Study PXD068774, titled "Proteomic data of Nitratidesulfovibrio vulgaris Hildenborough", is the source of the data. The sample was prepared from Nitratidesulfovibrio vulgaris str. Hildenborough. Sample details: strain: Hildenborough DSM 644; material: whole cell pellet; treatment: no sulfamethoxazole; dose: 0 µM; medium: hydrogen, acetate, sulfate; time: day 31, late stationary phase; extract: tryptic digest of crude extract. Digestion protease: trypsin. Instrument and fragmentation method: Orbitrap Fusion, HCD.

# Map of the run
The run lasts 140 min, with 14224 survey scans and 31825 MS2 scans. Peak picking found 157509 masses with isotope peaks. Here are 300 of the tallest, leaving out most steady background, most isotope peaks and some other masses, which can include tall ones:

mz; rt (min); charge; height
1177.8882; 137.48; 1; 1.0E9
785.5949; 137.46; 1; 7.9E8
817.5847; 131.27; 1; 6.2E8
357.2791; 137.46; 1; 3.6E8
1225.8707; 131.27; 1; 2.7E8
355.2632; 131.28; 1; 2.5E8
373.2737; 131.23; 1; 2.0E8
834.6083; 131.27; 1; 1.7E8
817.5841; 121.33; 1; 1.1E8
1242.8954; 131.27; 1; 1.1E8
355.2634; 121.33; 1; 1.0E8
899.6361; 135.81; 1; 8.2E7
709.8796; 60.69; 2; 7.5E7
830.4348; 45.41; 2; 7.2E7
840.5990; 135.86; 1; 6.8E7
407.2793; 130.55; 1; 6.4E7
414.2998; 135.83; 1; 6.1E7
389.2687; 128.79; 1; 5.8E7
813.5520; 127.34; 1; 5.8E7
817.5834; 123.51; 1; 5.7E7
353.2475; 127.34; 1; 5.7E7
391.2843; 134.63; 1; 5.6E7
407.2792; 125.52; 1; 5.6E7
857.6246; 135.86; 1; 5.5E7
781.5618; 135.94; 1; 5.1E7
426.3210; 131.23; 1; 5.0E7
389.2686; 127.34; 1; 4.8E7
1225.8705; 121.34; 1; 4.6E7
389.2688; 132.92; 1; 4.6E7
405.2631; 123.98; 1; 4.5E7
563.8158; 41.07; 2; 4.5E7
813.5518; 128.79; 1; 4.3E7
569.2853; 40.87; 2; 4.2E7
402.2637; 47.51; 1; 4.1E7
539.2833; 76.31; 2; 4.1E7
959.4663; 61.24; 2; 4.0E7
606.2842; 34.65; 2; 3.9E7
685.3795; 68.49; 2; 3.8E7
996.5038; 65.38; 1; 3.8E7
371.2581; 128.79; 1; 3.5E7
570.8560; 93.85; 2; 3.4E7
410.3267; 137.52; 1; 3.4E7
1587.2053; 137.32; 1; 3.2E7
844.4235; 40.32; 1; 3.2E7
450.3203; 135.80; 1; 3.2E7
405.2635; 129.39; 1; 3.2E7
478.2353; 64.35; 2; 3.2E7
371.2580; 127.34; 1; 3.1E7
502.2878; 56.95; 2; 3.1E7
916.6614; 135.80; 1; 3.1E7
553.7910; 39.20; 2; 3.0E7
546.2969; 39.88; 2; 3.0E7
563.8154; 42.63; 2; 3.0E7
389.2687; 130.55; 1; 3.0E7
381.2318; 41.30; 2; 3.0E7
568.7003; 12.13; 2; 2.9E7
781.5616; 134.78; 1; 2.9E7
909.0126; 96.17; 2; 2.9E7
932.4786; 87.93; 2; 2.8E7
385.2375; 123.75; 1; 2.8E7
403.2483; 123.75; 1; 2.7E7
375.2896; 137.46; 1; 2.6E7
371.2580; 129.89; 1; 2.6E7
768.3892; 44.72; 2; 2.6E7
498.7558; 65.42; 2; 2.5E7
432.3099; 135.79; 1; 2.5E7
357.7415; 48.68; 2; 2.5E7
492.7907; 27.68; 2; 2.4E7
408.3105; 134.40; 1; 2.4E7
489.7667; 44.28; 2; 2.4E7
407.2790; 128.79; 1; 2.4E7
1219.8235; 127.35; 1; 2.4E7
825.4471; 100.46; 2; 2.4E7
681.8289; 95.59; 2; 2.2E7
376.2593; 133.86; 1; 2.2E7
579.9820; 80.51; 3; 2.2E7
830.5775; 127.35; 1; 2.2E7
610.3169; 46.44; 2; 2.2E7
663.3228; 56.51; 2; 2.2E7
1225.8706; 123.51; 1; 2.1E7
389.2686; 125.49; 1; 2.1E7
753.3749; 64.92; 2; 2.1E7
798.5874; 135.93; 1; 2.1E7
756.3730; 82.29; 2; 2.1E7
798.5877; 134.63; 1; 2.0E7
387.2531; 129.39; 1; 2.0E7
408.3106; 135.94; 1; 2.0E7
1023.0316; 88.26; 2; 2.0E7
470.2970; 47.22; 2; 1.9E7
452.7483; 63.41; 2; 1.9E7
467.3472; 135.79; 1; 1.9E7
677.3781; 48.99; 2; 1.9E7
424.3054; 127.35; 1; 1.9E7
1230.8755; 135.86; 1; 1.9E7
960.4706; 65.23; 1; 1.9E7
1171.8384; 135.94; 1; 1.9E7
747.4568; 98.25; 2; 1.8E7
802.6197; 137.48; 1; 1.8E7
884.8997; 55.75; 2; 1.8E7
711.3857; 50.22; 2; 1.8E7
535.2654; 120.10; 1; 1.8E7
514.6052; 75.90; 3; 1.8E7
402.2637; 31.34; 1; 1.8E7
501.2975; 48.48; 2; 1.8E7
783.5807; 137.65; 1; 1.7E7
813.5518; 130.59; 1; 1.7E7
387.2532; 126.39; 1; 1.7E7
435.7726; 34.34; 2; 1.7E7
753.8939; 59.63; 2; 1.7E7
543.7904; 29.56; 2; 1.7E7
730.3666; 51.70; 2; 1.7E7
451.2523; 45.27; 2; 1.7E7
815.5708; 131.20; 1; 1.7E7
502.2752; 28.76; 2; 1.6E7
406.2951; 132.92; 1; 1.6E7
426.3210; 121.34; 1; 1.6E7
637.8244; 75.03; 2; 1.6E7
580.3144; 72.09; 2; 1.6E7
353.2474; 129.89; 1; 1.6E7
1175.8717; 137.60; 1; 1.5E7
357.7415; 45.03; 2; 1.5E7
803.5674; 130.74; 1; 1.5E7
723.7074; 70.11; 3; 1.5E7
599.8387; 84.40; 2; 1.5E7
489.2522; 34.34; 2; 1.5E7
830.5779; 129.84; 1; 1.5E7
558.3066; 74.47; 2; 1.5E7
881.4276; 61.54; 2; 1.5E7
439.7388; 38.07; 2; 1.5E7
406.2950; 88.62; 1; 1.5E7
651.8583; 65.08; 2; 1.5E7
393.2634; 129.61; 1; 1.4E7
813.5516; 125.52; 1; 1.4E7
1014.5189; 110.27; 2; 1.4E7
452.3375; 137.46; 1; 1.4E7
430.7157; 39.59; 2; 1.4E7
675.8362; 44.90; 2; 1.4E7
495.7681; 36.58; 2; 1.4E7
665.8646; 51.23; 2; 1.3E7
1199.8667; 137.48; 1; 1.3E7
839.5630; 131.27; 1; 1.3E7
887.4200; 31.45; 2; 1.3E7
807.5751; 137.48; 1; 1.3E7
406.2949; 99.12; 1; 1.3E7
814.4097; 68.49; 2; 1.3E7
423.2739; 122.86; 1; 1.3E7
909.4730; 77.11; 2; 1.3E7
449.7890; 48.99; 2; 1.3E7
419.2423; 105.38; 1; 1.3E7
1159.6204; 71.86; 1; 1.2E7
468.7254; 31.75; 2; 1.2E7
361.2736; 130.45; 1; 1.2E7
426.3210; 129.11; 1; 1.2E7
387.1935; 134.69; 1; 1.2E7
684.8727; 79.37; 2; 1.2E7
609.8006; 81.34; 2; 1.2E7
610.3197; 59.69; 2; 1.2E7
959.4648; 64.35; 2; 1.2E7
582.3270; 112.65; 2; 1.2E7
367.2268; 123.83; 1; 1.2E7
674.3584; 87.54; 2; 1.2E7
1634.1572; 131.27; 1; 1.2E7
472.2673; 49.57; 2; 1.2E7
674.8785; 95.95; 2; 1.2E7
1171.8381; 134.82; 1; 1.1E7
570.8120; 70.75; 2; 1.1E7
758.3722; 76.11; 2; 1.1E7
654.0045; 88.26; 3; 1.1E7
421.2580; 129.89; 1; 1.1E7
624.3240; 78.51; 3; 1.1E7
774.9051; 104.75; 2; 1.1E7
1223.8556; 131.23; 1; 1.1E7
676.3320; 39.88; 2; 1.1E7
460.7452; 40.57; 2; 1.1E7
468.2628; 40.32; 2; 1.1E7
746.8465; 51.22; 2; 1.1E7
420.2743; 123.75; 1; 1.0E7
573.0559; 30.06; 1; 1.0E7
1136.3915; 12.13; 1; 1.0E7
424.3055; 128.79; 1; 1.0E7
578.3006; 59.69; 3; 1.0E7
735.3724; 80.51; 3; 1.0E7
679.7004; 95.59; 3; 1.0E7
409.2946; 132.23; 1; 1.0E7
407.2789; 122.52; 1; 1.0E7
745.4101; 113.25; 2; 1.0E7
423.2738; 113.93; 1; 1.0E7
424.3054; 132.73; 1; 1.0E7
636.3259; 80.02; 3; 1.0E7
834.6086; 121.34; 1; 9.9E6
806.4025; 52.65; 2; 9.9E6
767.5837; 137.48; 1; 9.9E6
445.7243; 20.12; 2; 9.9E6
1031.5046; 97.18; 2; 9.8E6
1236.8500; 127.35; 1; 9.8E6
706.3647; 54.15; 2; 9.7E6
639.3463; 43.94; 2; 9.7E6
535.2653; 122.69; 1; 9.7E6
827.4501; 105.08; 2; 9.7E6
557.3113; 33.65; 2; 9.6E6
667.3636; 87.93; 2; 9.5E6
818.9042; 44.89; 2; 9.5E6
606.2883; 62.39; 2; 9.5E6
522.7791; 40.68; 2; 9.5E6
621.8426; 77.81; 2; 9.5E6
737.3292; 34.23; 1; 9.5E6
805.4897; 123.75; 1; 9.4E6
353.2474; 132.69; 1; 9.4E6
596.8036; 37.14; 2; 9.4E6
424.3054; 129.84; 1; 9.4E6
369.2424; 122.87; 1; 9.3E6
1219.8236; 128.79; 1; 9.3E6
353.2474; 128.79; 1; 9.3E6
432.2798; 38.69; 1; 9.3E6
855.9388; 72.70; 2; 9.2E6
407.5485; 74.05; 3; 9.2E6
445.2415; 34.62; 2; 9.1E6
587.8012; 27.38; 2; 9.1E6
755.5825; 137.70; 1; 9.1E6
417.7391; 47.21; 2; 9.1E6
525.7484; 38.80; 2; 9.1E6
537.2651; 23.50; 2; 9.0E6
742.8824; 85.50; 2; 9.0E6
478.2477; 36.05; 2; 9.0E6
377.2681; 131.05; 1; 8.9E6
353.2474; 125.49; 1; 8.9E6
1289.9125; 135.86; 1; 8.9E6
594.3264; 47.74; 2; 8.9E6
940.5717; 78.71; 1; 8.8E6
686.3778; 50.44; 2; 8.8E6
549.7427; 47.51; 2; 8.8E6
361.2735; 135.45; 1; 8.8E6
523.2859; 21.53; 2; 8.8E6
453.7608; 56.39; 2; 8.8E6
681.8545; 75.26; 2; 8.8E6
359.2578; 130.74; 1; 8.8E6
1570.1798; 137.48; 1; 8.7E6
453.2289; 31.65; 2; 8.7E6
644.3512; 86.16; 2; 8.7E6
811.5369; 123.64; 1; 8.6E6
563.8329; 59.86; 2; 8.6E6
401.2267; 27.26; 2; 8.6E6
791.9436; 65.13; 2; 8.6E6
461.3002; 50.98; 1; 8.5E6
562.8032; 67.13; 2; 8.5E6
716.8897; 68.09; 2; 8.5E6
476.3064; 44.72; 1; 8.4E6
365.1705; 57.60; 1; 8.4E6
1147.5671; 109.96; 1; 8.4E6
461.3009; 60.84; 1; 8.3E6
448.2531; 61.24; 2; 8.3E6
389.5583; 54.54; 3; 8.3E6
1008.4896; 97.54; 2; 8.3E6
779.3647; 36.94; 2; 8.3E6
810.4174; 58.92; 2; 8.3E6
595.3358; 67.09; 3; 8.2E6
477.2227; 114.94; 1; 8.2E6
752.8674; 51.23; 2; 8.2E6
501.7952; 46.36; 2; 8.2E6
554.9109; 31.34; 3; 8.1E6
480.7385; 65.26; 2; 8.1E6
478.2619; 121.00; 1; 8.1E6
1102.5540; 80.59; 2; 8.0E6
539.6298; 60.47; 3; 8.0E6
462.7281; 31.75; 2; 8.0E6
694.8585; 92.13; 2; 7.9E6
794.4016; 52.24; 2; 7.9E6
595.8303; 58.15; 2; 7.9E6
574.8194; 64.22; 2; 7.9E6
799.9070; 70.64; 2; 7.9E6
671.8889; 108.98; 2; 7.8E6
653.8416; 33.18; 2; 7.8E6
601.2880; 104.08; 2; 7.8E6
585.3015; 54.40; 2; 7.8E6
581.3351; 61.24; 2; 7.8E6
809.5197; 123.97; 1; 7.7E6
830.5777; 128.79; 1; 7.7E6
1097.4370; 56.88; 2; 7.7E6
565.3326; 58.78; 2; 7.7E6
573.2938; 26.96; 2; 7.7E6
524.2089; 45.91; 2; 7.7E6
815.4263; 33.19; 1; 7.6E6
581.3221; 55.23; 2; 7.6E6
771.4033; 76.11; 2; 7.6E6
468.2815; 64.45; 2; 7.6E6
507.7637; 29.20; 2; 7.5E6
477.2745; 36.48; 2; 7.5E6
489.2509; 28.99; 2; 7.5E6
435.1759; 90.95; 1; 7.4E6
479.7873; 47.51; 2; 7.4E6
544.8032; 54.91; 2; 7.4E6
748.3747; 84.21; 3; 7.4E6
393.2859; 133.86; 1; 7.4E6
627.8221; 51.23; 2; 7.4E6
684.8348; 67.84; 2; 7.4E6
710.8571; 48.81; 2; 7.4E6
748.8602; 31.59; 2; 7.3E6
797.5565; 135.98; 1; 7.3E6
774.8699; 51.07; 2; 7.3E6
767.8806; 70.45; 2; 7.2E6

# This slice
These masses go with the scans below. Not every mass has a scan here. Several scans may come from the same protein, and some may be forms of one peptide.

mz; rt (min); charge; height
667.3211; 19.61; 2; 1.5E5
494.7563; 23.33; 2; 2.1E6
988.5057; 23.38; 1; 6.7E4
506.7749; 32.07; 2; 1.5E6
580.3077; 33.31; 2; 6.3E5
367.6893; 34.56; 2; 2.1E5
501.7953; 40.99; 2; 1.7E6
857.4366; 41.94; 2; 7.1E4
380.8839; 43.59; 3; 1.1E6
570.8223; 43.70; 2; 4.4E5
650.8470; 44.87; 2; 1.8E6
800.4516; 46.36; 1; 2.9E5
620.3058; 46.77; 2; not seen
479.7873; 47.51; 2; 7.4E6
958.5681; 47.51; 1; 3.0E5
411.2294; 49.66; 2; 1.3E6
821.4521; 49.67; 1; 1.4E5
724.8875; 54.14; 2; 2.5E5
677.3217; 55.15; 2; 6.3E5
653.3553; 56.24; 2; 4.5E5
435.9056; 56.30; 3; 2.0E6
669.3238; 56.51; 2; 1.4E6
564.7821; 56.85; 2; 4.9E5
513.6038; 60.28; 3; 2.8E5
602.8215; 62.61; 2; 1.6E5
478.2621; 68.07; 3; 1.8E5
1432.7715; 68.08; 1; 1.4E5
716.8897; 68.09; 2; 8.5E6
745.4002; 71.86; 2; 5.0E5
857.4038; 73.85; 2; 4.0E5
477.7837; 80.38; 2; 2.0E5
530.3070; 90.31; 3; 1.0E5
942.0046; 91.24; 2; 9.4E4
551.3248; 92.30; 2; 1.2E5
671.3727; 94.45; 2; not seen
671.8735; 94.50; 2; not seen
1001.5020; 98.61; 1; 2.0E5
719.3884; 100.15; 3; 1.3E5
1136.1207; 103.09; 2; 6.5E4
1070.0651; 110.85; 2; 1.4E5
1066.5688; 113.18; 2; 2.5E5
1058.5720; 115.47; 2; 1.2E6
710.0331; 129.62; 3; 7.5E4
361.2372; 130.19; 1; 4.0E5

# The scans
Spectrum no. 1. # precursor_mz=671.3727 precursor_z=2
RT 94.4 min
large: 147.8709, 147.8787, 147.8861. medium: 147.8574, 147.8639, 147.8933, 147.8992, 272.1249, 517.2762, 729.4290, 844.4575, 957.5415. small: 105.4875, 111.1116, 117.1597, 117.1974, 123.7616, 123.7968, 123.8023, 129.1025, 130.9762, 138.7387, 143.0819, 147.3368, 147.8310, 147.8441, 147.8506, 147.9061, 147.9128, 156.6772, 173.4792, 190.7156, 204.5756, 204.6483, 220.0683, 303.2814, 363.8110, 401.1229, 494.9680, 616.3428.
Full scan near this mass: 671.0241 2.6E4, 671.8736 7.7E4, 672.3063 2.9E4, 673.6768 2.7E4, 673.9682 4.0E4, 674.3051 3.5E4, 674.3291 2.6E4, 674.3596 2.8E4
Proposed peptide: AAELLDIVGLGDR
Assignment confidence: 0.99
Other contenders: none
From: ABC transporter related protein (Dvul_0796, A0A0H3A6S7)
Peak identities:
b2 143.0819
b3 272.1249
y5 517.2762
y6 616.3428
y7 729.4290
y8 844.4575
y9 957.5415

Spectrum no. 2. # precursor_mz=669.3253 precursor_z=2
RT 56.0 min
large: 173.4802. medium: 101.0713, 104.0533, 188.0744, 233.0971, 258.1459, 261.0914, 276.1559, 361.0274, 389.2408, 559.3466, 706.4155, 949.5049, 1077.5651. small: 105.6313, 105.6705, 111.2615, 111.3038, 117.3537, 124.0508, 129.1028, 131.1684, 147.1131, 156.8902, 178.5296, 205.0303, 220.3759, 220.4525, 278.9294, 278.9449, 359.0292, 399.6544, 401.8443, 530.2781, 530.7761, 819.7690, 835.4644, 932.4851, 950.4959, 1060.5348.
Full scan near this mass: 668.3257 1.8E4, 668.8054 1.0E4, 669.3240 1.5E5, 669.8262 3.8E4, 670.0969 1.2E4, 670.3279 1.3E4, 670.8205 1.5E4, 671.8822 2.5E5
Proposed peptide: MEQNEFGLIEK
Assignment confidence: 0.99
Other contenders: none
From: Small ribosomal subunit protein uS5 (rpsE, Q72CG3)
Peak identities:
immonium Q 101.0713
immonium M 104.0533
y1-H2O 129.1028
y1 147.1131
a2 233.0971
y2-H2O 258.1459
b2 261.0914
y2 276.1559
y3 389.2408
y9-H2O(2+) 530.2781
y9-NH3(2+) 530.7761
y5 559.3466
y6 706.4155
y7 835.4644
y8 949.5049
y9-NH3 1060.5348
y9 1077.5651

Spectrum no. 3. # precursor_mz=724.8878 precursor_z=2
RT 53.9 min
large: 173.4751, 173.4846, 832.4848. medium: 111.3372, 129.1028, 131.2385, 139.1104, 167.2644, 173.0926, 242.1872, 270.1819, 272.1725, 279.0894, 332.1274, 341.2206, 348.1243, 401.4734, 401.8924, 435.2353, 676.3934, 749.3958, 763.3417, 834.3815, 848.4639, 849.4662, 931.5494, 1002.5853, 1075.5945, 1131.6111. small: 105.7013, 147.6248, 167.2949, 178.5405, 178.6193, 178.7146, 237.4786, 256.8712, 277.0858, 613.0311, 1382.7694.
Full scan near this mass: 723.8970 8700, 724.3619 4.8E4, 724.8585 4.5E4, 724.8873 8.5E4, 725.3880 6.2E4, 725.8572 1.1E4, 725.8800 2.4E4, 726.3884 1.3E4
Proposed peptide: AVM(ox)EAVGVTDVLTK
Assignment confidence: 0.90
Other contenders: none
From: Small ribosomal subunit protein uS5 (rpsE, Q72CG3)
Peak identities:
y1-H2O 129.1028
y6 676.3934
y8 832.4848
y9 931.5494
y10 1002.5853
y11 1131.6111
Likely also present: NEEGGIVSQVYPR (2+), giving y2 272.1725, y3 435.2353, y6 749.3958, y7 848.4639, y10 1075.5945

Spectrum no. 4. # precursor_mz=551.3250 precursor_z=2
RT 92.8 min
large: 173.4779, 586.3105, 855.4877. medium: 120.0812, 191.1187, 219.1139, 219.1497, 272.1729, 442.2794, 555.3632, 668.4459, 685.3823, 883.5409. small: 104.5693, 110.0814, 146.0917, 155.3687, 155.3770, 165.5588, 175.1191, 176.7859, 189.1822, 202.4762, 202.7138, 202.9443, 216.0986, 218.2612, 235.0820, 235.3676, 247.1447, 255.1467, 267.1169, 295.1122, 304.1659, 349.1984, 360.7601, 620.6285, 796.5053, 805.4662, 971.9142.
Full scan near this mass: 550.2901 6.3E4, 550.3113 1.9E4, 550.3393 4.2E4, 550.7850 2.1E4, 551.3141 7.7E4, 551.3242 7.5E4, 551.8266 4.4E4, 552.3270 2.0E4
Proposed peptide: AFSQLLGIPR
Assignment confidence: 0.99
Other contenders: none
From: Response regulator/sensory box/GGDEF domain/EAL domain protein (DVU_0408, Q72F10)
Peak identities:
immonium F 120.0812
y1 175.1191
a2 191.1187
b2 219.1139
y2-NH3 255.1467
y2 272.1729
y4 442.2794
y5 555.3632
y6 668.4459
y7 796.5053
y8 883.5409
Likely also present: FVGLVPAGWR (2+), giving b2 247.1447, b3 304.1659, y5 586.3105, y6 685.3823, y8 855.4877

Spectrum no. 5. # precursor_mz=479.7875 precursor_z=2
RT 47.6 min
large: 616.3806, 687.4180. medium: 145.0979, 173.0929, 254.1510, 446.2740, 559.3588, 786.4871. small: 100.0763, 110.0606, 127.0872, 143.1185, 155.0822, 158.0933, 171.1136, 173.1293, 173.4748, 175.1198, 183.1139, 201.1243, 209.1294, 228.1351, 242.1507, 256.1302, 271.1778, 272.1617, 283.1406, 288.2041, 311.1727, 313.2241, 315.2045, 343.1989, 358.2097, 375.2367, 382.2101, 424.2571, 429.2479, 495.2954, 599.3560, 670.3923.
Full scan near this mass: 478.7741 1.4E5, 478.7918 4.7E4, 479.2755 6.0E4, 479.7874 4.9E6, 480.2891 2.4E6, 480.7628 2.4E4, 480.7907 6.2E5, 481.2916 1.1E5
Proposed peptide: ATVAGLASLR
Assignment confidence: 0.99
Other contenders: none
From: Small ribosomal subunit protein uS5 (rpsE, Q72CG3)
Peak identities:
internal-VA-CO 143.1185
a2 145.0979
b2-H2O 155.0822
y1-NH3 158.0933
internal-VA 171.1136
b2 173.0929
internal-TV-CO 173.1293
y1 175.1198
internal-TV-H2O 183.1139
internal-TV 201.1243
internal-VAG 228.1351
internal-AGL 242.1507
b3-H2O 254.1510
y2-NH3 271.1778
b3 272.1617
y2 288.2041
a4 315.2045
b4 343.1989
y3-NH3 358.2097
y3 375.2367
b5-H2O 382.2101
y4-NH3 429.2479
y4 446.2740
b6-H2O 495.2954
y5 559.3588
y6-NH3 599.3560
y6 616.3806
y7-NH3 670.3923
y7 687.4180
y8 786.4871

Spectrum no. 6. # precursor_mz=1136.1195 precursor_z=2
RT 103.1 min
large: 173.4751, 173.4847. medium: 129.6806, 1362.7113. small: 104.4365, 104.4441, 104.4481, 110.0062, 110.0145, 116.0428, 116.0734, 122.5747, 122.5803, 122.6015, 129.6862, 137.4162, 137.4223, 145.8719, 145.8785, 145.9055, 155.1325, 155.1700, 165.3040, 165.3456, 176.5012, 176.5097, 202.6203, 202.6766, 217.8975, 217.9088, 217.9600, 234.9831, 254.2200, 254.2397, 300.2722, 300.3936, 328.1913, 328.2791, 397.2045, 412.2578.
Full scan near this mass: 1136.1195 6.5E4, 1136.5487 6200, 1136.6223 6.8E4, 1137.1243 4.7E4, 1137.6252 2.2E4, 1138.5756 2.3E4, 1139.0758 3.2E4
Proposed peptide: VLQALVADVPAGAVTTYGDLAAR
Assignment confidence: 0.60
Other contenders: none
From: Methylated-DNA--protein-cysteine methyltransferase (DVU_0791, Q72DY8), if the peptide is right
Peak identities:
b4 412.2578
y14 1362.7113

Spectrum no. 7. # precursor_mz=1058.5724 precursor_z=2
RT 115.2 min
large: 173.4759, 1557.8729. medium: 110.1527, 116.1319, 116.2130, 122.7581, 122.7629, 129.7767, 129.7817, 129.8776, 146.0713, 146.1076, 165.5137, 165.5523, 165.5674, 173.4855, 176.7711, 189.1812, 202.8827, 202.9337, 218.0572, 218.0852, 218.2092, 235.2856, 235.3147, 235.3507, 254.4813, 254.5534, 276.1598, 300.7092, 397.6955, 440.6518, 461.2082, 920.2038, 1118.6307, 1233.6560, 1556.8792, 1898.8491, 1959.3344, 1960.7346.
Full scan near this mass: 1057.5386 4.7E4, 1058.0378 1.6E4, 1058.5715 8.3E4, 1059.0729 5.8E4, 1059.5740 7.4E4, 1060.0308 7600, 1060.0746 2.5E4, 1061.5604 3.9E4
Proposed peptide: SMIEVPLIDGTLPYEILGR
Assignment confidence: 0.60
Other contenders: none
From: Small ribosomal subunit protein uS5 (rpsE, Q72CG3), if the peptide is right
Peak identities:
b4 461.2082
y10 1118.6307
y11 1233.6560
y14 1556.8792
y14+i 1557.8729

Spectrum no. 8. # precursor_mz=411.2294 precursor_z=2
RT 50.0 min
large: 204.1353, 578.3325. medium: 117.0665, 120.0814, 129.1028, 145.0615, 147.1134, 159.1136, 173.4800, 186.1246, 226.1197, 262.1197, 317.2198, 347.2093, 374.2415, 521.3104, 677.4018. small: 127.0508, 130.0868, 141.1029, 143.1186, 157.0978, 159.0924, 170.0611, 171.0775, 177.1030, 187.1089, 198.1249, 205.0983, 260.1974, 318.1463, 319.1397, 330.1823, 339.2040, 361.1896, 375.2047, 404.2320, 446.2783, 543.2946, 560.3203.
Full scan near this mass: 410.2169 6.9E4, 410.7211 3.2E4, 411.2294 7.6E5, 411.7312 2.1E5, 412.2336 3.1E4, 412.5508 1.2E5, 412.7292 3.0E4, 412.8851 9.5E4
Proposed peptide: GSVGFGLGK
Assignment confidence: 0.99
Other contenders: none
From: Small ribosomal subunit protein uS5 (rpsE, Q72CG3)
Peak identities:
a2 117.0665
immonium F 120.0814
b2-H2O 127.0508
y1-H2O 129.1028
y1-NH3 130.0868
b2 145.0615
y1 147.1134
internal-VG 157.0978
internal-GF-CO 177.1030
y2-H2O 186.1246
y2-NH3 187.1089
y2 204.1353
internal-GF 205.0983
b3-H2O 226.1197
internal-GFG 262.1197
y3 317.2198
y7(2+) 339.2040
internal-VGFG 361.1896
y4 374.2415
internal-GFGL 375.2047
y5 521.3104
y6 578.3325
y7 677.4018

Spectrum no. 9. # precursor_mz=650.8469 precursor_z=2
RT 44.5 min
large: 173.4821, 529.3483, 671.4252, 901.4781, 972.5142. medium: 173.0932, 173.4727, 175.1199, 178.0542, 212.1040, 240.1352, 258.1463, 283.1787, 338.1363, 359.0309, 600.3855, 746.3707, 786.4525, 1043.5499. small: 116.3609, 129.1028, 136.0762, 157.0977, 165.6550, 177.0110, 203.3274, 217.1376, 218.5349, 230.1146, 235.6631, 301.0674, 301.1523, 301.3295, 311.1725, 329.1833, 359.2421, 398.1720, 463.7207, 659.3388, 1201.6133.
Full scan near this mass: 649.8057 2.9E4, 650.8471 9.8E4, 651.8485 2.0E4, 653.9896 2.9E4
Proposed peptide: VGTAADDAAGLAIR
Assignment confidence: 0.99
Other contenders: none
From: Flagellin (DVU_2444, Q729A8)
Peak identities:
a2 129.1028
b2 157.0977
internal-TA 173.0932
y1 175.1199
internal-GTA-H2O 212.1040
internal-GTA 230.1146
b3-H2O 240.1352
b3 258.1463
internal-GTAA 301.1523
b4-H2O 311.1725
b4 329.1833
y3 359.2421
y5 529.3483
y6 600.3855
y7 671.4252
y8 786.4525
y9 901.4781
y10 972.5142
y11 1043.5499
y13 1201.6133

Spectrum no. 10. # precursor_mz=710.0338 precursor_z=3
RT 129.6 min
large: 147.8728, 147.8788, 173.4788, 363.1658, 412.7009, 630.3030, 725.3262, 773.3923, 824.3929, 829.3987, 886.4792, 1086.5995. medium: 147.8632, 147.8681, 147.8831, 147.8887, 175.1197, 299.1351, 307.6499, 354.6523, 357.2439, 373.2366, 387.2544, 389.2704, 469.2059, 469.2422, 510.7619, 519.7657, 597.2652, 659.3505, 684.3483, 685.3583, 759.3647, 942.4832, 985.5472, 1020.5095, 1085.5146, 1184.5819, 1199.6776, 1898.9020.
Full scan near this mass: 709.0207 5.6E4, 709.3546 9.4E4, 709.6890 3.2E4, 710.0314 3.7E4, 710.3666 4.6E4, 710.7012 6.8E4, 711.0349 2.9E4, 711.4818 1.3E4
Proposed peptide: unassigned

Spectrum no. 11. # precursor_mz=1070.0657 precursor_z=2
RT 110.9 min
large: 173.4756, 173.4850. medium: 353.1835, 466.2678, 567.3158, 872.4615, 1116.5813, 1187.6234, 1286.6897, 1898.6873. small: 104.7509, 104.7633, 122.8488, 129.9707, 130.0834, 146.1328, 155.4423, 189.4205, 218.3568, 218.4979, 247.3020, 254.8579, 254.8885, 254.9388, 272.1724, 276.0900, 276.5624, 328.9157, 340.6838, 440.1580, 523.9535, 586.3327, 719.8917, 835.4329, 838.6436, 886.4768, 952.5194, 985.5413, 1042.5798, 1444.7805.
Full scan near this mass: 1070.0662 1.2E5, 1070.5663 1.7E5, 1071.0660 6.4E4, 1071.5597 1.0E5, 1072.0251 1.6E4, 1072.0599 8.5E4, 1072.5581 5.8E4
Proposed peptide: (pyro)-QQILTQSAVAMLSQANSLPR
Assignment confidence: 0.99
Other contenders: none
From: Flagellin (DVU_2444, Q729A8)
Peak identities:
y2 272.1724
b3 353.1835
b4 466.2678
b5 567.3158
y5 586.3327
b8-H2O 835.4329
y8 872.4615
b9 952.5194
y9 985.5413
y10 1116.5813
y11 1187.6234
y12 1286.6897

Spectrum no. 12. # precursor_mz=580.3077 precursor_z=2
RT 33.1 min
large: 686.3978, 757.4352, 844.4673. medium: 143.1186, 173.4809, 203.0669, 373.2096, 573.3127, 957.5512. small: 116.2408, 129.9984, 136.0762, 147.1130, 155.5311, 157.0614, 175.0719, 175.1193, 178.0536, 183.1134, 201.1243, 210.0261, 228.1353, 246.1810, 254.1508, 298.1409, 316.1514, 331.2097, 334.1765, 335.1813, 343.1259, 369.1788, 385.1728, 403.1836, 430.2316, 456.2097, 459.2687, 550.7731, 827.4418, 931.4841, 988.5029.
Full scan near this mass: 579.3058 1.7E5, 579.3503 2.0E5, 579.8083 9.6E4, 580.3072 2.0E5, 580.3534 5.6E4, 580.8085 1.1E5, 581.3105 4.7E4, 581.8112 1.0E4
Proposed peptide: SDISALNQGVR
Assignment confidence: 0.99
Other contenders: none
From: Flagellin (DVU_2444, Q729A8)
Peak identities:
a2 175.0719
y1 175.1193
internal-IS-H2O 183.1134
internal-IS 201.1243
b2 203.0669
internal-LN 228.1353
b3-H2O 298.1409
b3 316.1514
y3 331.2097
b4-H2O 385.1728
b4 403.1836
b5-H2O 456.2097
y4 459.2687
y5 573.3127
y6 686.3978
y7 757.4352
y8-NH3 827.4418
y8 844.4673
y9 957.5512

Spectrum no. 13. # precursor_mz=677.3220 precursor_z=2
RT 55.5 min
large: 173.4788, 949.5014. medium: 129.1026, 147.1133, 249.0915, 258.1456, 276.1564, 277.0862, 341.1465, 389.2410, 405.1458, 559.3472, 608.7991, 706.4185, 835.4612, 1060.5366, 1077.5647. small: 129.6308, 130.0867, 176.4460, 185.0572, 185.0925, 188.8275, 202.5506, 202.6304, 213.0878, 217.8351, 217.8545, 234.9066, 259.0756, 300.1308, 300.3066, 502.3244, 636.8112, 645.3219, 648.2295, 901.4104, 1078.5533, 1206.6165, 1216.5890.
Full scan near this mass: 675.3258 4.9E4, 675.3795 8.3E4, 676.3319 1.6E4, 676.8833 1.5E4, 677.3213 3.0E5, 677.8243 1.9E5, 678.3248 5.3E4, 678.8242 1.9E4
Compared with scan 2, this peptide measures about 15.99 Da heavier. The peaks in common include scan 2's y1, y2, y3, y5, y6, y7, y8 and y9. Moved by the same mass: that scan's b2 to 277.0862.
Proposed peptide: M(ox)EQNEFGLIEK
Assignment confidence: 0.99
Other contenders: none
From: Small ribosomal subunit protein uS5 (rpsE, Q72CG3)
Peak identities:
y1-H2O 129.1026
y1-NH3 130.0867
y1 147.1133
b2-CH4SO 213.0878
a2 249.0915
y2-H2O 258.1456
b2-H2O 259.0756
y2 276.1564
b2 277.0862
b3-CH4SO 341.1465
y3 389.2410
b3 405.1458
y4 502.3244
y5 559.3472
p-CH4SO(2+) 645.3219
b5 648.2295
y6 706.4185
y7 835.4612
b8-CH4SO 901.4104
y8 949.5014
y9-NH3 1060.5366
y9 1077.5647

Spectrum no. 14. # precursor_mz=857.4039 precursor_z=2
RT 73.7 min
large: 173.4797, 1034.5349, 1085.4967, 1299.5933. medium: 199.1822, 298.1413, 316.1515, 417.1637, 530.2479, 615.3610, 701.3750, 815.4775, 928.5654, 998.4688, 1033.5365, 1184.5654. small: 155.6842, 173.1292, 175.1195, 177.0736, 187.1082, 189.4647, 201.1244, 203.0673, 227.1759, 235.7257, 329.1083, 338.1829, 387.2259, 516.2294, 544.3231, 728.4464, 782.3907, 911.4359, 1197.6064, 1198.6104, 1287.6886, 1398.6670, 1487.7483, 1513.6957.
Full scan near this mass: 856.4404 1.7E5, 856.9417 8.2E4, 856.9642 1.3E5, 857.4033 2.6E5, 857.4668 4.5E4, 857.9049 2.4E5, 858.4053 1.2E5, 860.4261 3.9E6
Proposed peptide: ISDVDVSSEMTEFVR
Assignment confidence: 0.99
Other contenders: none
From: Flagellin (DVU_2444, Q729A8)
Peak identities:
a2 173.1292
y1 175.1195
internal-VS 187.1082
b2 201.1244
internal-SD 203.0673
b3-H2O 298.1413
b3 316.1515
internal-SDVD 417.1637
b5 530.2479
y6 782.3907
y7 911.4359
y8 998.4688
y9 1085.4967
y10 1184.5654
y11 1299.5933
y12 1398.6670
y13 1513.6957

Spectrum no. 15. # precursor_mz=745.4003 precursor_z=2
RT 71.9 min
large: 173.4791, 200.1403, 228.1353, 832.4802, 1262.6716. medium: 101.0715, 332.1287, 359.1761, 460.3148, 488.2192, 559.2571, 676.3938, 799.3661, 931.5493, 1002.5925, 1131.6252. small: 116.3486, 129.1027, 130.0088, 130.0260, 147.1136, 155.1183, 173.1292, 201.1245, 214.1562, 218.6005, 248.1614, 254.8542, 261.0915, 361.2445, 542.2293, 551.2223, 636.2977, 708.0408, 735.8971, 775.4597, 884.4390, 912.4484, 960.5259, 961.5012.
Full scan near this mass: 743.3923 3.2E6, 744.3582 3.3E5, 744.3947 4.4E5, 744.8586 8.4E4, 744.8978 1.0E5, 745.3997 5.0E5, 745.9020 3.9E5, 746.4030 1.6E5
Against scan 3, this peptide measures about 41.03 Da heavier. Shared peaks include that scan's y6, y8, y9, y10 and y11.
Proposed peptide: (cam)-AVMEAVGVTDVLTK
Assignment confidence: 0.65
Other contenders: none
From: Small ribosomal subunit protein uS5 (rpsE, Q72CG3), if the peptide is right
Peak identities:
a1 101.0715
y1-H2O 129.1027
y1 147.1136
internal-VT-CO 173.1292
a2 200.1403
internal-VT 201.1245
b2 228.1353
y2 248.1614
internal-ME 261.0915
internal-MEA 332.1287
b3 359.1761
y3 361.2445
y4 460.3148
b4 488.2192
b5 559.2571
y6 676.3938
y7 775.4597
y8 832.4802
y9 931.5493
y10 1002.5925
y11 1131.6252
y12 1262.6716

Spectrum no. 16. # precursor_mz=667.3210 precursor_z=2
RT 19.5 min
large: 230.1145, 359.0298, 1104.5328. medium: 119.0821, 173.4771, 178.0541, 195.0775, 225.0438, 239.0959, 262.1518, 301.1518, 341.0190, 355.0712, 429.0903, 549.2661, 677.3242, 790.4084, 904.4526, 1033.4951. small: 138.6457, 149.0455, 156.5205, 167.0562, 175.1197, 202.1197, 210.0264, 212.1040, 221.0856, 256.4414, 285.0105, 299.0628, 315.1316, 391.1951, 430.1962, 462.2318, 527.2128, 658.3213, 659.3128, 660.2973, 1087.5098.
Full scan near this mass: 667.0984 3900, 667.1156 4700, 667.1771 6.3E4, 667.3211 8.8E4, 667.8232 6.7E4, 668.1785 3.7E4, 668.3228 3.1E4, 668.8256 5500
Proposed peptide: TQAENLQSAESR
Assignment confidence: 0.99
Other contenders: none
From: Flagellin (DVU_2444, Q729A8)
Peak identities:
y1 175.1197
a2 202.1197
b2-H2O 212.1040
b2 230.1145
y2 262.1518
b3 301.1518
internal-AEN 315.1316
y3 391.1951
b4 430.1962
y4 462.2318
b5-NH3 527.2128
y5 549.2661
p-H2O(2+) 658.3213
y6-H2O 659.3128
y6-NH3 660.2973
y6 677.3242
y7 790.4084
y8 904.4526
y9 1033.4951
y10-NH3 1087.5098
y10 1104.5328

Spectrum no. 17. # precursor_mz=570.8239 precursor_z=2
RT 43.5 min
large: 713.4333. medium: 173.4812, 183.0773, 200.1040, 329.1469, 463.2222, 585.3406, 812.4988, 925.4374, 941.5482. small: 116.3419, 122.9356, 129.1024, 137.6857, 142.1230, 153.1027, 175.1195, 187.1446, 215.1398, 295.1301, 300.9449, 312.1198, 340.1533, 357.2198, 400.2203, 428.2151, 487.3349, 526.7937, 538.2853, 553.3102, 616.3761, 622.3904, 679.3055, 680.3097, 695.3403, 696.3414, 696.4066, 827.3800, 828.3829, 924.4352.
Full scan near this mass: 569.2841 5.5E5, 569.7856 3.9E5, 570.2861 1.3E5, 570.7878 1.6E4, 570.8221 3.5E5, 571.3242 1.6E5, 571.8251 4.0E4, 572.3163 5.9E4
Proposed peptide: AQEVPEALRK
Assignment confidence: 0.99
Other contenders: none
From: Small ribosomal subunit protein uS5 (rpsE, Q72CG3)
Peak identities:
y1-H2O 129.1024
b2-NH3 183.0773
b2 200.1040
b3-NH3 312.1198
b3 329.1469
y6(2+) 357.2198
a4 400.2203
b4 428.2151
y4 487.3349
y9-NH3(2+) 526.7937
y5 616.3761
y6-NH3 696.4066
y6 713.4333
y7 812.4988
y8 941.5482

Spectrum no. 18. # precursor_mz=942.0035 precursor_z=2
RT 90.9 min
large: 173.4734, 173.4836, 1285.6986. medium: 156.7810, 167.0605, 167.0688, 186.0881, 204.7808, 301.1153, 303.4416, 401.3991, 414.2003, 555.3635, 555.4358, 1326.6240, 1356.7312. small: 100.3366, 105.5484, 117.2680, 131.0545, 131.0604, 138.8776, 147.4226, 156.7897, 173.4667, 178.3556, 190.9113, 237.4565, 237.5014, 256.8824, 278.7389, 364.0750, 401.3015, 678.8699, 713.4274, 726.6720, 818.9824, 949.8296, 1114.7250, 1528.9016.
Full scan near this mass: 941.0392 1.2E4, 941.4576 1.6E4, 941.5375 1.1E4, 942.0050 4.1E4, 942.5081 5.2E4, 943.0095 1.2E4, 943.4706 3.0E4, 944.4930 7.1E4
Proposed peptide: NADLIAPGQDGLYPAVLR
Assignment confidence: 0.90
Other contenders: none
From: Uncharacterized protein (DVU_1520, Q72BW4)
Peak identities:
b2 186.0881
b3 301.1153
b4 414.2003
y5 555.3635
y13(2+) 678.8699
y12 1285.6986
y13 1356.7312

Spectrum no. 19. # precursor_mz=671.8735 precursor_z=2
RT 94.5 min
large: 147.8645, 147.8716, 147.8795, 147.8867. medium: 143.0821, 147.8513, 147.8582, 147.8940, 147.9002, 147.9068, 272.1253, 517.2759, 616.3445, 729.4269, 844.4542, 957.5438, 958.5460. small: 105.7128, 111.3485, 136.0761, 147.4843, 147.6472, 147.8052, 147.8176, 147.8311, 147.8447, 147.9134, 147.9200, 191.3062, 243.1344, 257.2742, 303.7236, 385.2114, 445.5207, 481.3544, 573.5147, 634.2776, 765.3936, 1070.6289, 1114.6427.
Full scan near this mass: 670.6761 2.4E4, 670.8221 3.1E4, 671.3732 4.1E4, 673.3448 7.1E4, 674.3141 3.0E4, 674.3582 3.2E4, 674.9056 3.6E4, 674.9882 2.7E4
Proposed peptide: AAELLDIVGLGDR with an M+1 precursor
Assignment confidence: 0.99
Other contenders: none
From: ABC transporter related protein (Dvul_0796, A0A0H3A6S7)
Peak identities:
b2 143.0821
b3 272.1253
b4 385.2114
y5 517.2759
y6 616.3445
y7 729.4269
y8 844.4542
y9 957.5438
y9+i 958.5460
y10 1070.6289

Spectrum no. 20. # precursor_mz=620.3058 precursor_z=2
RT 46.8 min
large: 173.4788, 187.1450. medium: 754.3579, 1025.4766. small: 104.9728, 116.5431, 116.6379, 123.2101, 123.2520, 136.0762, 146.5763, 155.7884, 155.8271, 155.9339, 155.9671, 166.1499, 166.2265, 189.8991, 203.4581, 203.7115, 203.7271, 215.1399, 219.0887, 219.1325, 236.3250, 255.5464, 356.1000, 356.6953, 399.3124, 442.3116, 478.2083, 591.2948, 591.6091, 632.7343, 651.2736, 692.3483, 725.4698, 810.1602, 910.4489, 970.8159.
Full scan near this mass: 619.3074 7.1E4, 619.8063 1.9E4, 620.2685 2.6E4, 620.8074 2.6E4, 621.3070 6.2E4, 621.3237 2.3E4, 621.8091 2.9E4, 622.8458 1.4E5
Proposed peptide: TLDGVYIGC(cam)NK
Assignment confidence: 0.99
Other contenders: none
From: Response regulator/sensory box/GGDEF domain/EAL domain protein (DVU_0408, Q72F10)
Peak identities:
immonium Y 136.0762
a2 187.1450
b2 215.1399
y4 478.2083
y5 591.2948
y6 754.3579
y8 910.4489
y9 1025.4766

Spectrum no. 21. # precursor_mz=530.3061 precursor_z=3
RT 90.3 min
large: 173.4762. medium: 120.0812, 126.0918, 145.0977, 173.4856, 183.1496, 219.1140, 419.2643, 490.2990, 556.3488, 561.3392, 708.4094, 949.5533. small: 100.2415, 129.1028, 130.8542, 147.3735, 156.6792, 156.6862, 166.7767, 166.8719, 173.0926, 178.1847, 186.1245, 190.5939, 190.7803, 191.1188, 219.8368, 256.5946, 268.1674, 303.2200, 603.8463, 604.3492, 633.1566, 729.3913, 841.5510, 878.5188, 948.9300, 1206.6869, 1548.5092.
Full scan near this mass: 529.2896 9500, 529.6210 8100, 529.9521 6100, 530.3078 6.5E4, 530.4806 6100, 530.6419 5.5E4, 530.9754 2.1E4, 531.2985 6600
Proposed peptide: KLTNVQRMQLVMK
Assignment confidence: 0.60
Other contenders: none
From: Nitrogen fixation protein NifU (DVU_0665, Q72EB3), if the peptide is right
Peak identities:
y1-H2O 129.1028
y4 490.2990
b5 556.3488

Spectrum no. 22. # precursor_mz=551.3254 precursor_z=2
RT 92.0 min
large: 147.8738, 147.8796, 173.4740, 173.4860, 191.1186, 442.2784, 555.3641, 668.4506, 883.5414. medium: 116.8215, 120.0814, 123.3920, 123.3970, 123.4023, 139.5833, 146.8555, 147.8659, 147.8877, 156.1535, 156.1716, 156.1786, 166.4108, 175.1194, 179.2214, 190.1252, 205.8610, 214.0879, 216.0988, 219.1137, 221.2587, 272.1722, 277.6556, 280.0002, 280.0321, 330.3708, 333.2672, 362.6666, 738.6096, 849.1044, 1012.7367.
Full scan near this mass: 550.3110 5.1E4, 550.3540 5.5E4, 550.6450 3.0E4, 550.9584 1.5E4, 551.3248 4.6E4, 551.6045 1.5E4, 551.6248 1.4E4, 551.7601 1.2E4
The same precursor as scan 4. The peaks in common include that scan's b2, y1, y2, y4, y5, y6 and y8.
Proposed peptide: AFSQLLGIPR
Assignment confidence: 0.99
Other contenders: none
From: Response regulator/sensory box/GGDEF domain/EAL domain protein (DVU_0408, Q72F10)
Peak identities:
immonium F 120.0814
y1 175.1194
a2 191.1186
b2 219.1137
y2 272.1722
y4 442.2784
y5 555.3641
y6 668.4506
y8 883.5414

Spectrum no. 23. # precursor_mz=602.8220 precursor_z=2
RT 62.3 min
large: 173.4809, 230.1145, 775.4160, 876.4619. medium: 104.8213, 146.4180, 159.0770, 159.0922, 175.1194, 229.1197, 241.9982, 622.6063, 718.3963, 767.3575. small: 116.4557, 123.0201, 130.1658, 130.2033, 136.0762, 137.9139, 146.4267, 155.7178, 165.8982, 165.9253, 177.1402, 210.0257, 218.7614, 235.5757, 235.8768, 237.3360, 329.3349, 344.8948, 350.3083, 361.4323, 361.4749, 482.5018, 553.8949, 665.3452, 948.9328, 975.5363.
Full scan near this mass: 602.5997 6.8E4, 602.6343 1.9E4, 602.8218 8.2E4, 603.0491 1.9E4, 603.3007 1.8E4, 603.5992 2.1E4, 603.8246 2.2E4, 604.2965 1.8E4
Proposed peptide: TGAVTGMEALVR
Assignment confidence: 0.99
Other contenders: none
From: Response regulator/sensory box/GGDEF domain/EAL domain protein (DVU_0408, Q72F10)
Peak identities:
b2 159.0770
y1 175.1194
b3 230.1145
y6 718.3963
y7 775.4160
y8 876.4619
y9 975.5363

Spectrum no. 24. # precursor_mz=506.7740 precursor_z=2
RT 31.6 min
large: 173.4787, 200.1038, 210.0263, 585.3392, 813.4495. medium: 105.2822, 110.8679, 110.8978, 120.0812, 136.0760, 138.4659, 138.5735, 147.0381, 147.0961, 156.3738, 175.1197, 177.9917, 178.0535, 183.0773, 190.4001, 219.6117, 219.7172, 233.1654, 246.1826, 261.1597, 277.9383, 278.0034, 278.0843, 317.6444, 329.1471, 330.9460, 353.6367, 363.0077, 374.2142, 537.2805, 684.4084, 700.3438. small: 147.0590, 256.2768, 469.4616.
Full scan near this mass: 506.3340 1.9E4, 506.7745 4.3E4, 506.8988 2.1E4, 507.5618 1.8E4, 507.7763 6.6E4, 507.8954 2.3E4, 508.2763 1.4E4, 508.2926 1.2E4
Compared with scan 17, the neutral mass is about 128.10 Da lighter. Recurring here: that scan's b2 and b3. Shifted by that mass: that scan's y6 to 585.3392 (y5 here), y7 to 684.4084 (y6 here), y8 to 813.4495 (y7 here).
Proposed peptide: AQEVPEALR
Assignment confidence: 0.98
Other contenders: none
From: Small ribosomal subunit protein uS5 (rpsE, Q72CG3)
Peak identities:
y1 175.1197
b2-NH3 183.0773
b2 200.1038
b3 329.1471
y5 585.3392
y6 684.4084
y7 813.4495

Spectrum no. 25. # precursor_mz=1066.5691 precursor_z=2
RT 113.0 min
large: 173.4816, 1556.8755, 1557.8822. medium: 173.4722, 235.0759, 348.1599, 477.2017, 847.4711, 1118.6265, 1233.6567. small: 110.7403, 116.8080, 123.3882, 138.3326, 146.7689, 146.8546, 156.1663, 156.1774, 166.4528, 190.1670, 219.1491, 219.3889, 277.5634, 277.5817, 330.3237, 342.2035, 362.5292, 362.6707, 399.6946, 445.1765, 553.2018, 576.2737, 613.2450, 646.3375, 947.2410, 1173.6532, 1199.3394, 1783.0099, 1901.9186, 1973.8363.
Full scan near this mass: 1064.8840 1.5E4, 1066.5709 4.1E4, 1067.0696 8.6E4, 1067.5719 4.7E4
Proposed peptide: SM(ox)IEVPLIDGTLPYEILGR
Assignment confidence: 0.90
Other contenders: none
From: Small ribosomal subunit protein uS5 (rpsE, Q72CG3)
Peak identities:
b2 235.0759
internal-IEV 342.2035
b3 348.1599
b4 477.2017
b5 576.2737
y7 847.4711
y10 1118.6265
y11 1233.6567
y14 1556.8755
y14+i 1557.8822

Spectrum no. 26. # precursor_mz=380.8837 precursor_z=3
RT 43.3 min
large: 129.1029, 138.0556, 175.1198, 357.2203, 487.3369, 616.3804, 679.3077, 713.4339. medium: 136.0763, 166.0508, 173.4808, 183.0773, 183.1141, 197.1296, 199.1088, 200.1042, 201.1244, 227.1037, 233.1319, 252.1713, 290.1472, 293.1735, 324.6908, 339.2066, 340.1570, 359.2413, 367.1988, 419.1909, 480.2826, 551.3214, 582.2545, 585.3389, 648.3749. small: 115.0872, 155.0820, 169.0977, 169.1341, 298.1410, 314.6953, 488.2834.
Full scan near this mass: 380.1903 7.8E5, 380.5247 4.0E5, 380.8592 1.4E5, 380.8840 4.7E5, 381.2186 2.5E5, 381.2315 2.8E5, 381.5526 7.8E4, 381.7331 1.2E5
The same neutral mass as scan 17, at another charge and at about the same time. Recurring here: scan 17's b2, y4, y5, y6 and y6(2+).
Proposed peptide: AQEVPEALRK
Assignment confidence: 0.90
Other contenders: none
From: Small ribosomal subunit protein uS5 (rpsE, Q72CG3)
Peak identities:
y1-H2O 129.1029
b2-NH3 183.0773
b2 200.1042
internal-PEA 298.1410
y6(2+) 357.2203
y4 487.3369
y5 616.3804
y6 713.4339

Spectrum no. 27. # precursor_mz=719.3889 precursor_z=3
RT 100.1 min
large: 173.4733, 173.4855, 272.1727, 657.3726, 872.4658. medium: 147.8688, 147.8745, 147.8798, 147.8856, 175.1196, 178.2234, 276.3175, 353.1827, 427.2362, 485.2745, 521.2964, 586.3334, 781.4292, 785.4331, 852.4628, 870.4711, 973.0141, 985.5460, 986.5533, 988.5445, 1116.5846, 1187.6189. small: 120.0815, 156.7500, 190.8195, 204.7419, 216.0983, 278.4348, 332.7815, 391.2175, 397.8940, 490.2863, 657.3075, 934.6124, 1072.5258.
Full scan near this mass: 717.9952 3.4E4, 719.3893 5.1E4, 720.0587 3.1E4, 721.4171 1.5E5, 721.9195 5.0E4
Against scan 11, the neutral mass is about 17.03 Da heavier. Shared peaks include that scan's y2, y5, y8, y9, y10 and y11.
Proposed peptide: QQILTQSAVAMLSQANSLPR
Assignment confidence: 0.99
Other contenders: none
From: Flagellin (DVU_2444, Q729A8)
Peak identities:
y1 175.1196
internal-QS 216.0983
y2 272.1727
b3-NH3 353.1827
y5 586.3334
y6 657.3726
b7-H2O 781.4292
y7 785.4331
b8-H2O 852.4628
b8 870.4711
y8 872.4658
y9 985.5460
y9+i 986.5533
y10 1116.5846
y11 1187.6189

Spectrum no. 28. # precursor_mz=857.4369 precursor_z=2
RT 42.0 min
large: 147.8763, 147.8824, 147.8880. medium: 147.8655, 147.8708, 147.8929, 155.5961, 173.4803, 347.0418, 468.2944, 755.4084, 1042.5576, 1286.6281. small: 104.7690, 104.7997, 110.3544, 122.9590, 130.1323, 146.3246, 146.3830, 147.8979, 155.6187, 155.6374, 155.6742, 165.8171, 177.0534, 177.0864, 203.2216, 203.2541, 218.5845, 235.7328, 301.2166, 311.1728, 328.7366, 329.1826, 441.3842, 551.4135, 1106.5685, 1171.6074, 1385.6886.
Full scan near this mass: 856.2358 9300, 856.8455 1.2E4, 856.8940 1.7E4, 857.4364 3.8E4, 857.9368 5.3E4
Proposed peptide: GVTAVDESTVTGEPVPR
Assignment confidence: 0.90
Other contenders: none
From: P-type Zn(2+) transporter (DVU_2800, Q727Q5)
Peak identities:
b4-H2O 311.1728
b4 329.1826
y4 468.2944
y7 755.4084
y10 1042.5576
y11 1171.6074
y12 1286.6281
y13 1385.6886

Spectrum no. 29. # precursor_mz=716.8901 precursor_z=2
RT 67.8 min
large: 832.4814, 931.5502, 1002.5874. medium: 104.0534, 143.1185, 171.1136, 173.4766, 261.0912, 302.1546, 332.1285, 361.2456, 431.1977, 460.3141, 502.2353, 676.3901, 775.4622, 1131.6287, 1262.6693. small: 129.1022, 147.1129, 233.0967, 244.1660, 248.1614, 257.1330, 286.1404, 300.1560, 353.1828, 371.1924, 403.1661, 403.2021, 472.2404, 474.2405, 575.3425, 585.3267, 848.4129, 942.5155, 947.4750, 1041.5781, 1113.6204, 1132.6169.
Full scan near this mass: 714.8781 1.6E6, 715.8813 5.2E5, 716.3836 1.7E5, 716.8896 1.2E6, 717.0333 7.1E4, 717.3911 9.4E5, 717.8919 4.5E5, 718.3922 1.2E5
Compared with scan 3, this peptide measures about 16.00 Da lighter. Recurring here: that scan's y6, y8, y9, y10 and y11.
Proposed peptide: AVMEAVGVTDVLTK
Assignment confidence: 0.99
Other contenders: none
From: Small ribosomal subunit protein uS5 (rpsE, Q72CG3)
Peak identities:
immonium M 104.0534
y1-H2O 129.1022
a2 143.1185
y1 147.1129
b2 171.1136
internal-ME-CO 233.0967
y2 248.1614
internal-ME 261.0912
internal-EAV 300.1560
b3 302.1546
internal-MEA 332.1285
y3 361.2456
a4 403.2021
b4 431.1977
y4 460.3141
a5 474.2405
b5 502.2353
y5 575.3425
y6 676.3901
y7 775.4622
y8 832.4814
y9 931.5502
y10 1002.5874
y11-H2O 1113.6204
y11 1131.6287
y12 1262.6693

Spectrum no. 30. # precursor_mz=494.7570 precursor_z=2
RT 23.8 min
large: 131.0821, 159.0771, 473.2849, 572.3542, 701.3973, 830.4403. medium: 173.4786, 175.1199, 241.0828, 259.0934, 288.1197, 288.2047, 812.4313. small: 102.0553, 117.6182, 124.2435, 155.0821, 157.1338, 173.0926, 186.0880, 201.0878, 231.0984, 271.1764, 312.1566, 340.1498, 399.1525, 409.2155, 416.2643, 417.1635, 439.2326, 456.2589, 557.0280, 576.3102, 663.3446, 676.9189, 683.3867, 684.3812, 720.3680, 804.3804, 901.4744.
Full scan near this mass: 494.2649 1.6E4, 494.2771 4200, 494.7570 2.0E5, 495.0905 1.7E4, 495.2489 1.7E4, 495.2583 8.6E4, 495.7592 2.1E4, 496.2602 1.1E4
Proposed peptide: SAEEVGQLR
Assignment confidence: 0.99
Other contenders: none
From: Small ribosomal subunit protein uS5 (rpsE, Q72CG3)
Peak identities:
immonium E 102.0553
a2 131.0821
b2 159.0771
internal-AE-CO 173.0926
y1 175.1199
internal-GQ 186.0880
internal-AE 201.0878
internal-EE-CO 231.0984
internal-EE-H2O 241.0828
internal-EE 259.0934
y2-NH3 271.1764
b3 288.1197
y2 288.2047
b4-H2O 399.1525
y3 416.2643
b4 417.1635
y4-NH3 456.2589
y4 473.2849
y5 572.3542
y6-H2O 683.3867
y6 701.3973
y7-H2O 812.4313
y7 830.4403
y8 901.4744

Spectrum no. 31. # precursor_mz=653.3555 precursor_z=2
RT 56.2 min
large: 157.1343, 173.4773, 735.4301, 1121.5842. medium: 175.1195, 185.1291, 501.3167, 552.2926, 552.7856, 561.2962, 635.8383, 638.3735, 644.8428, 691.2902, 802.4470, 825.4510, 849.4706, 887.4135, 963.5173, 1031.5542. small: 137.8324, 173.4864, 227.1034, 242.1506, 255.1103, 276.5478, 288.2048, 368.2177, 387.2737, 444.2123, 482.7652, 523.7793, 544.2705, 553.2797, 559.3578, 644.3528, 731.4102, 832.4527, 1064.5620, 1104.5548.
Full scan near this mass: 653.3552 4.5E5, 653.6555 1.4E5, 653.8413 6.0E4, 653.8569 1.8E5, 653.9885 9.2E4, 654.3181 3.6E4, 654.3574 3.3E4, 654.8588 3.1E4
Proposed peptide: AIGTNNPHNVLR
Assignment confidence: 0.99
Other contenders: none
From: Small ribosomal subunit protein uS5 (rpsE, Q72CG3)
Peak identities:
a2 157.1343
y1 175.1195
b2 185.1291
b3 242.1506
y2 288.2048
y6(2+) 368.2177
y3 387.2737
y4 501.3167
y9-H2O(2+) 523.7793
y10-H2O(2+) 552.2926
y10-NH3(2+) 552.7856
b6-H2O 553.2797
y10(2+) 561.2962
y5 638.3735
p-H2O(2+) 644.3528
p-NH3(2+) 644.8428
y6 735.4301
y7-NH3 832.4527
y7 849.4706
y8 963.5173
y9 1064.5620
y10-NH3 1104.5548
y10 1121.5842

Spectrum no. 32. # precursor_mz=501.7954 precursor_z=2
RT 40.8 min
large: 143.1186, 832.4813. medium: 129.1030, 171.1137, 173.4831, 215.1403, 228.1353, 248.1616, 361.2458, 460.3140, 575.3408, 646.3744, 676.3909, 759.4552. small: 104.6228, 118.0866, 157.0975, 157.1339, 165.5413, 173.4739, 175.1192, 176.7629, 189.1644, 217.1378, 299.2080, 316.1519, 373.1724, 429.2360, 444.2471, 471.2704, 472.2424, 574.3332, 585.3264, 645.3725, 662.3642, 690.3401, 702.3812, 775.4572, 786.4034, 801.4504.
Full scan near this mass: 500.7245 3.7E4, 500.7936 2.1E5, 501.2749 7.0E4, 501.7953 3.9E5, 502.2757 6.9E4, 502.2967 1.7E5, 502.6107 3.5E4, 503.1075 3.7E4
Against scan 29, the neutral mass is about 430.19 Da lighter. The peaks in common include that scan's b2, y2, y3, y4, y5, y6, y7 and y8.
Proposed peptide: AVGVTDVLTK
Assignment confidence: 0.99
Other contenders: none
From: Small ribosomal subunit protein uS5 (rpsE, Q72CG3)
Peak identities:
y1-H2O 129.1030
a2 143.1186
internal-VG 157.0975
b2 171.1137
internal-LT 215.1403
b3 228.1353
y2 248.1616
internal-VTD 316.1519
y3 361.2458
internal-GVTD 373.1724
internal-TDVL 429.2360
y4 460.3140
y5 575.3408
y6 676.3909
y7 775.4572
y8 832.4813

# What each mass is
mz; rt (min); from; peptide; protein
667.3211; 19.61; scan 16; TQAENLQSAESR; Flagellin (Q729A8)
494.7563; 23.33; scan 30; SAEEVGQLR; rpsE
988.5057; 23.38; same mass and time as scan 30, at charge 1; SAEEVGQLR; rpsE
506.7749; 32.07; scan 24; AQEVPEALR; rpsE
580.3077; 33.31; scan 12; SDISALNQGVR; Flagellin (Q729A8)
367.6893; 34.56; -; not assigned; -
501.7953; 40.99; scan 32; AVGVTDVLTK; rpsE
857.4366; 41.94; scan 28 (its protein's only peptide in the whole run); GVTAVDESTVTGEPVPR; P-type Zn(2+) transporter (Q727Q5) (rests on one peptide)
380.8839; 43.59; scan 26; AQEVPEALRK; rpsE
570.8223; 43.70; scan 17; AQEVPEALRK; rpsE
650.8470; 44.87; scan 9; VGTAADDAAGLAIR; Flagellin (Q729A8)
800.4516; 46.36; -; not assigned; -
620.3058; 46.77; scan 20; TLDGVYIGC(cam)NK; Response regulator/sensory box/GGDEF domain/EAL domain protein (Q72F10)
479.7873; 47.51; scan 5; ATVAGLASLR; rpsE
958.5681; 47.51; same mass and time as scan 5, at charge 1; ATVAGLASLR; rpsE
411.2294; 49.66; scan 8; GSVGFGLGK; rpsE
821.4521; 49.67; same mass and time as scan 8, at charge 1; GSVGFGLGK; rpsE
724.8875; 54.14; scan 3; AVM(ox)EAVGVTDVLTK; rpsE
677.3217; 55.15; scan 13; M(ox)EQNEFGLIEK; rpsE
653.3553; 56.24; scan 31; AIGTNNPHNVLR; rpsE
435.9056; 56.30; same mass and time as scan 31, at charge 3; AIGTNNPHNVLR; rpsE
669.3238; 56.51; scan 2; MEQNEFGLIEK; rpsE
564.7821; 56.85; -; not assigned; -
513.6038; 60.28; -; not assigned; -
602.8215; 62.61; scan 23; TGAVTGMEALVR; Response regulator/sensory box/GGDEF domain/EAL domain protein (Q72F10)
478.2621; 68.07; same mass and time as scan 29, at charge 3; AVMEAVGVTDVLTK; rpsE
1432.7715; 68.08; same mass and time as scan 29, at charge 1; AVMEAVGVTDVLTK; rpsE
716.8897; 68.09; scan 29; AVMEAVGVTDVLTK; rpsE
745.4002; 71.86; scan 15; (cam)-AVMEAVGVTDVLTK (uncertain); rpsE, if the peptide is right
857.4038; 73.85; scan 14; ISDVDVSSEMTEFVR; Flagellin (Q729A8)
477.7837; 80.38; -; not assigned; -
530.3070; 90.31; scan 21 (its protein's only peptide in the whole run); KLTNVQRMQLVMK (uncertain); Nitrogen fixation protein NifU (Q72EB3), if the peptide is right (rests on one peptide)
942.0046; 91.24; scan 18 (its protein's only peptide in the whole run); NADLIAPGQDGLYPAVLR; Uncharacterized protein (Q72BW4) (rests on one peptide)
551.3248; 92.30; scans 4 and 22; AFSQLLGIPR; Response regulator/sensory box/GGDEF domain/EAL domain protein (Q72F10)
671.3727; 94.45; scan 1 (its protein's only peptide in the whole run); AAELLDIVGLGDR; ABC transporter related protein (A0A0H3A6S7) (rests on one peptide)
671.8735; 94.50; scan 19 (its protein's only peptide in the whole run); AAELLDIVGLGDR with an M+1 precursor; ABC transporter related protein (A0A0H3A6S7) (rests on one peptide)
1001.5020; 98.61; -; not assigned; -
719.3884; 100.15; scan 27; QQILTQSAVAMLSQANSLPR; Flagellin (Q729A8)
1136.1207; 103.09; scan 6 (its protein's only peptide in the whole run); VLQALVADVPAGAVTTYGDLAAR (uncertain); Methylated-DNA--protein-cysteine methyltransferase (Q72DY8), if the peptide is right (rests on one peptide)
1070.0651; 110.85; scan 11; (pyro)-QQILTQSAVAMLSQANSLPR; Flagellin (Q729A8)
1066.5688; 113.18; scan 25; SM(ox)IEVPLIDGTLPYEILGR; rpsE
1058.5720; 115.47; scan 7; SMIEVPLIDGTLPYEILGR (uncertain); rpsE, if the peptide is right
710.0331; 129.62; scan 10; not assigned; -
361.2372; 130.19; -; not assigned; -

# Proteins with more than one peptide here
- Scans 2, 3, 5, 8, 13, 17, 24, 25, 26, 29, 30, 31 and 32: 10 peptides of Small ribosomal subunit protein uS5 (rpsE, Q72CG3). These scans cover residues 1-11, 41-59, 67-85 and 110-154 of its 163 residues. Scans 7 and 15 may belong here too.
- Scans 4, 20, 22 and 23: 3 peptides of Response regulator/sensory box/GGDEF domain/EAL domain protein (DVU_0408, Q72F10). These scans cover residues 185-205 and 489-500 of its 715 residues.
- Scans 9, 11, 12, 14, 16 and 27: 5 peptides of Flagellin (DVU_2444, Q729A8). These scans cover residues 38-51, 56-66 and 243-289 of its 297 residues.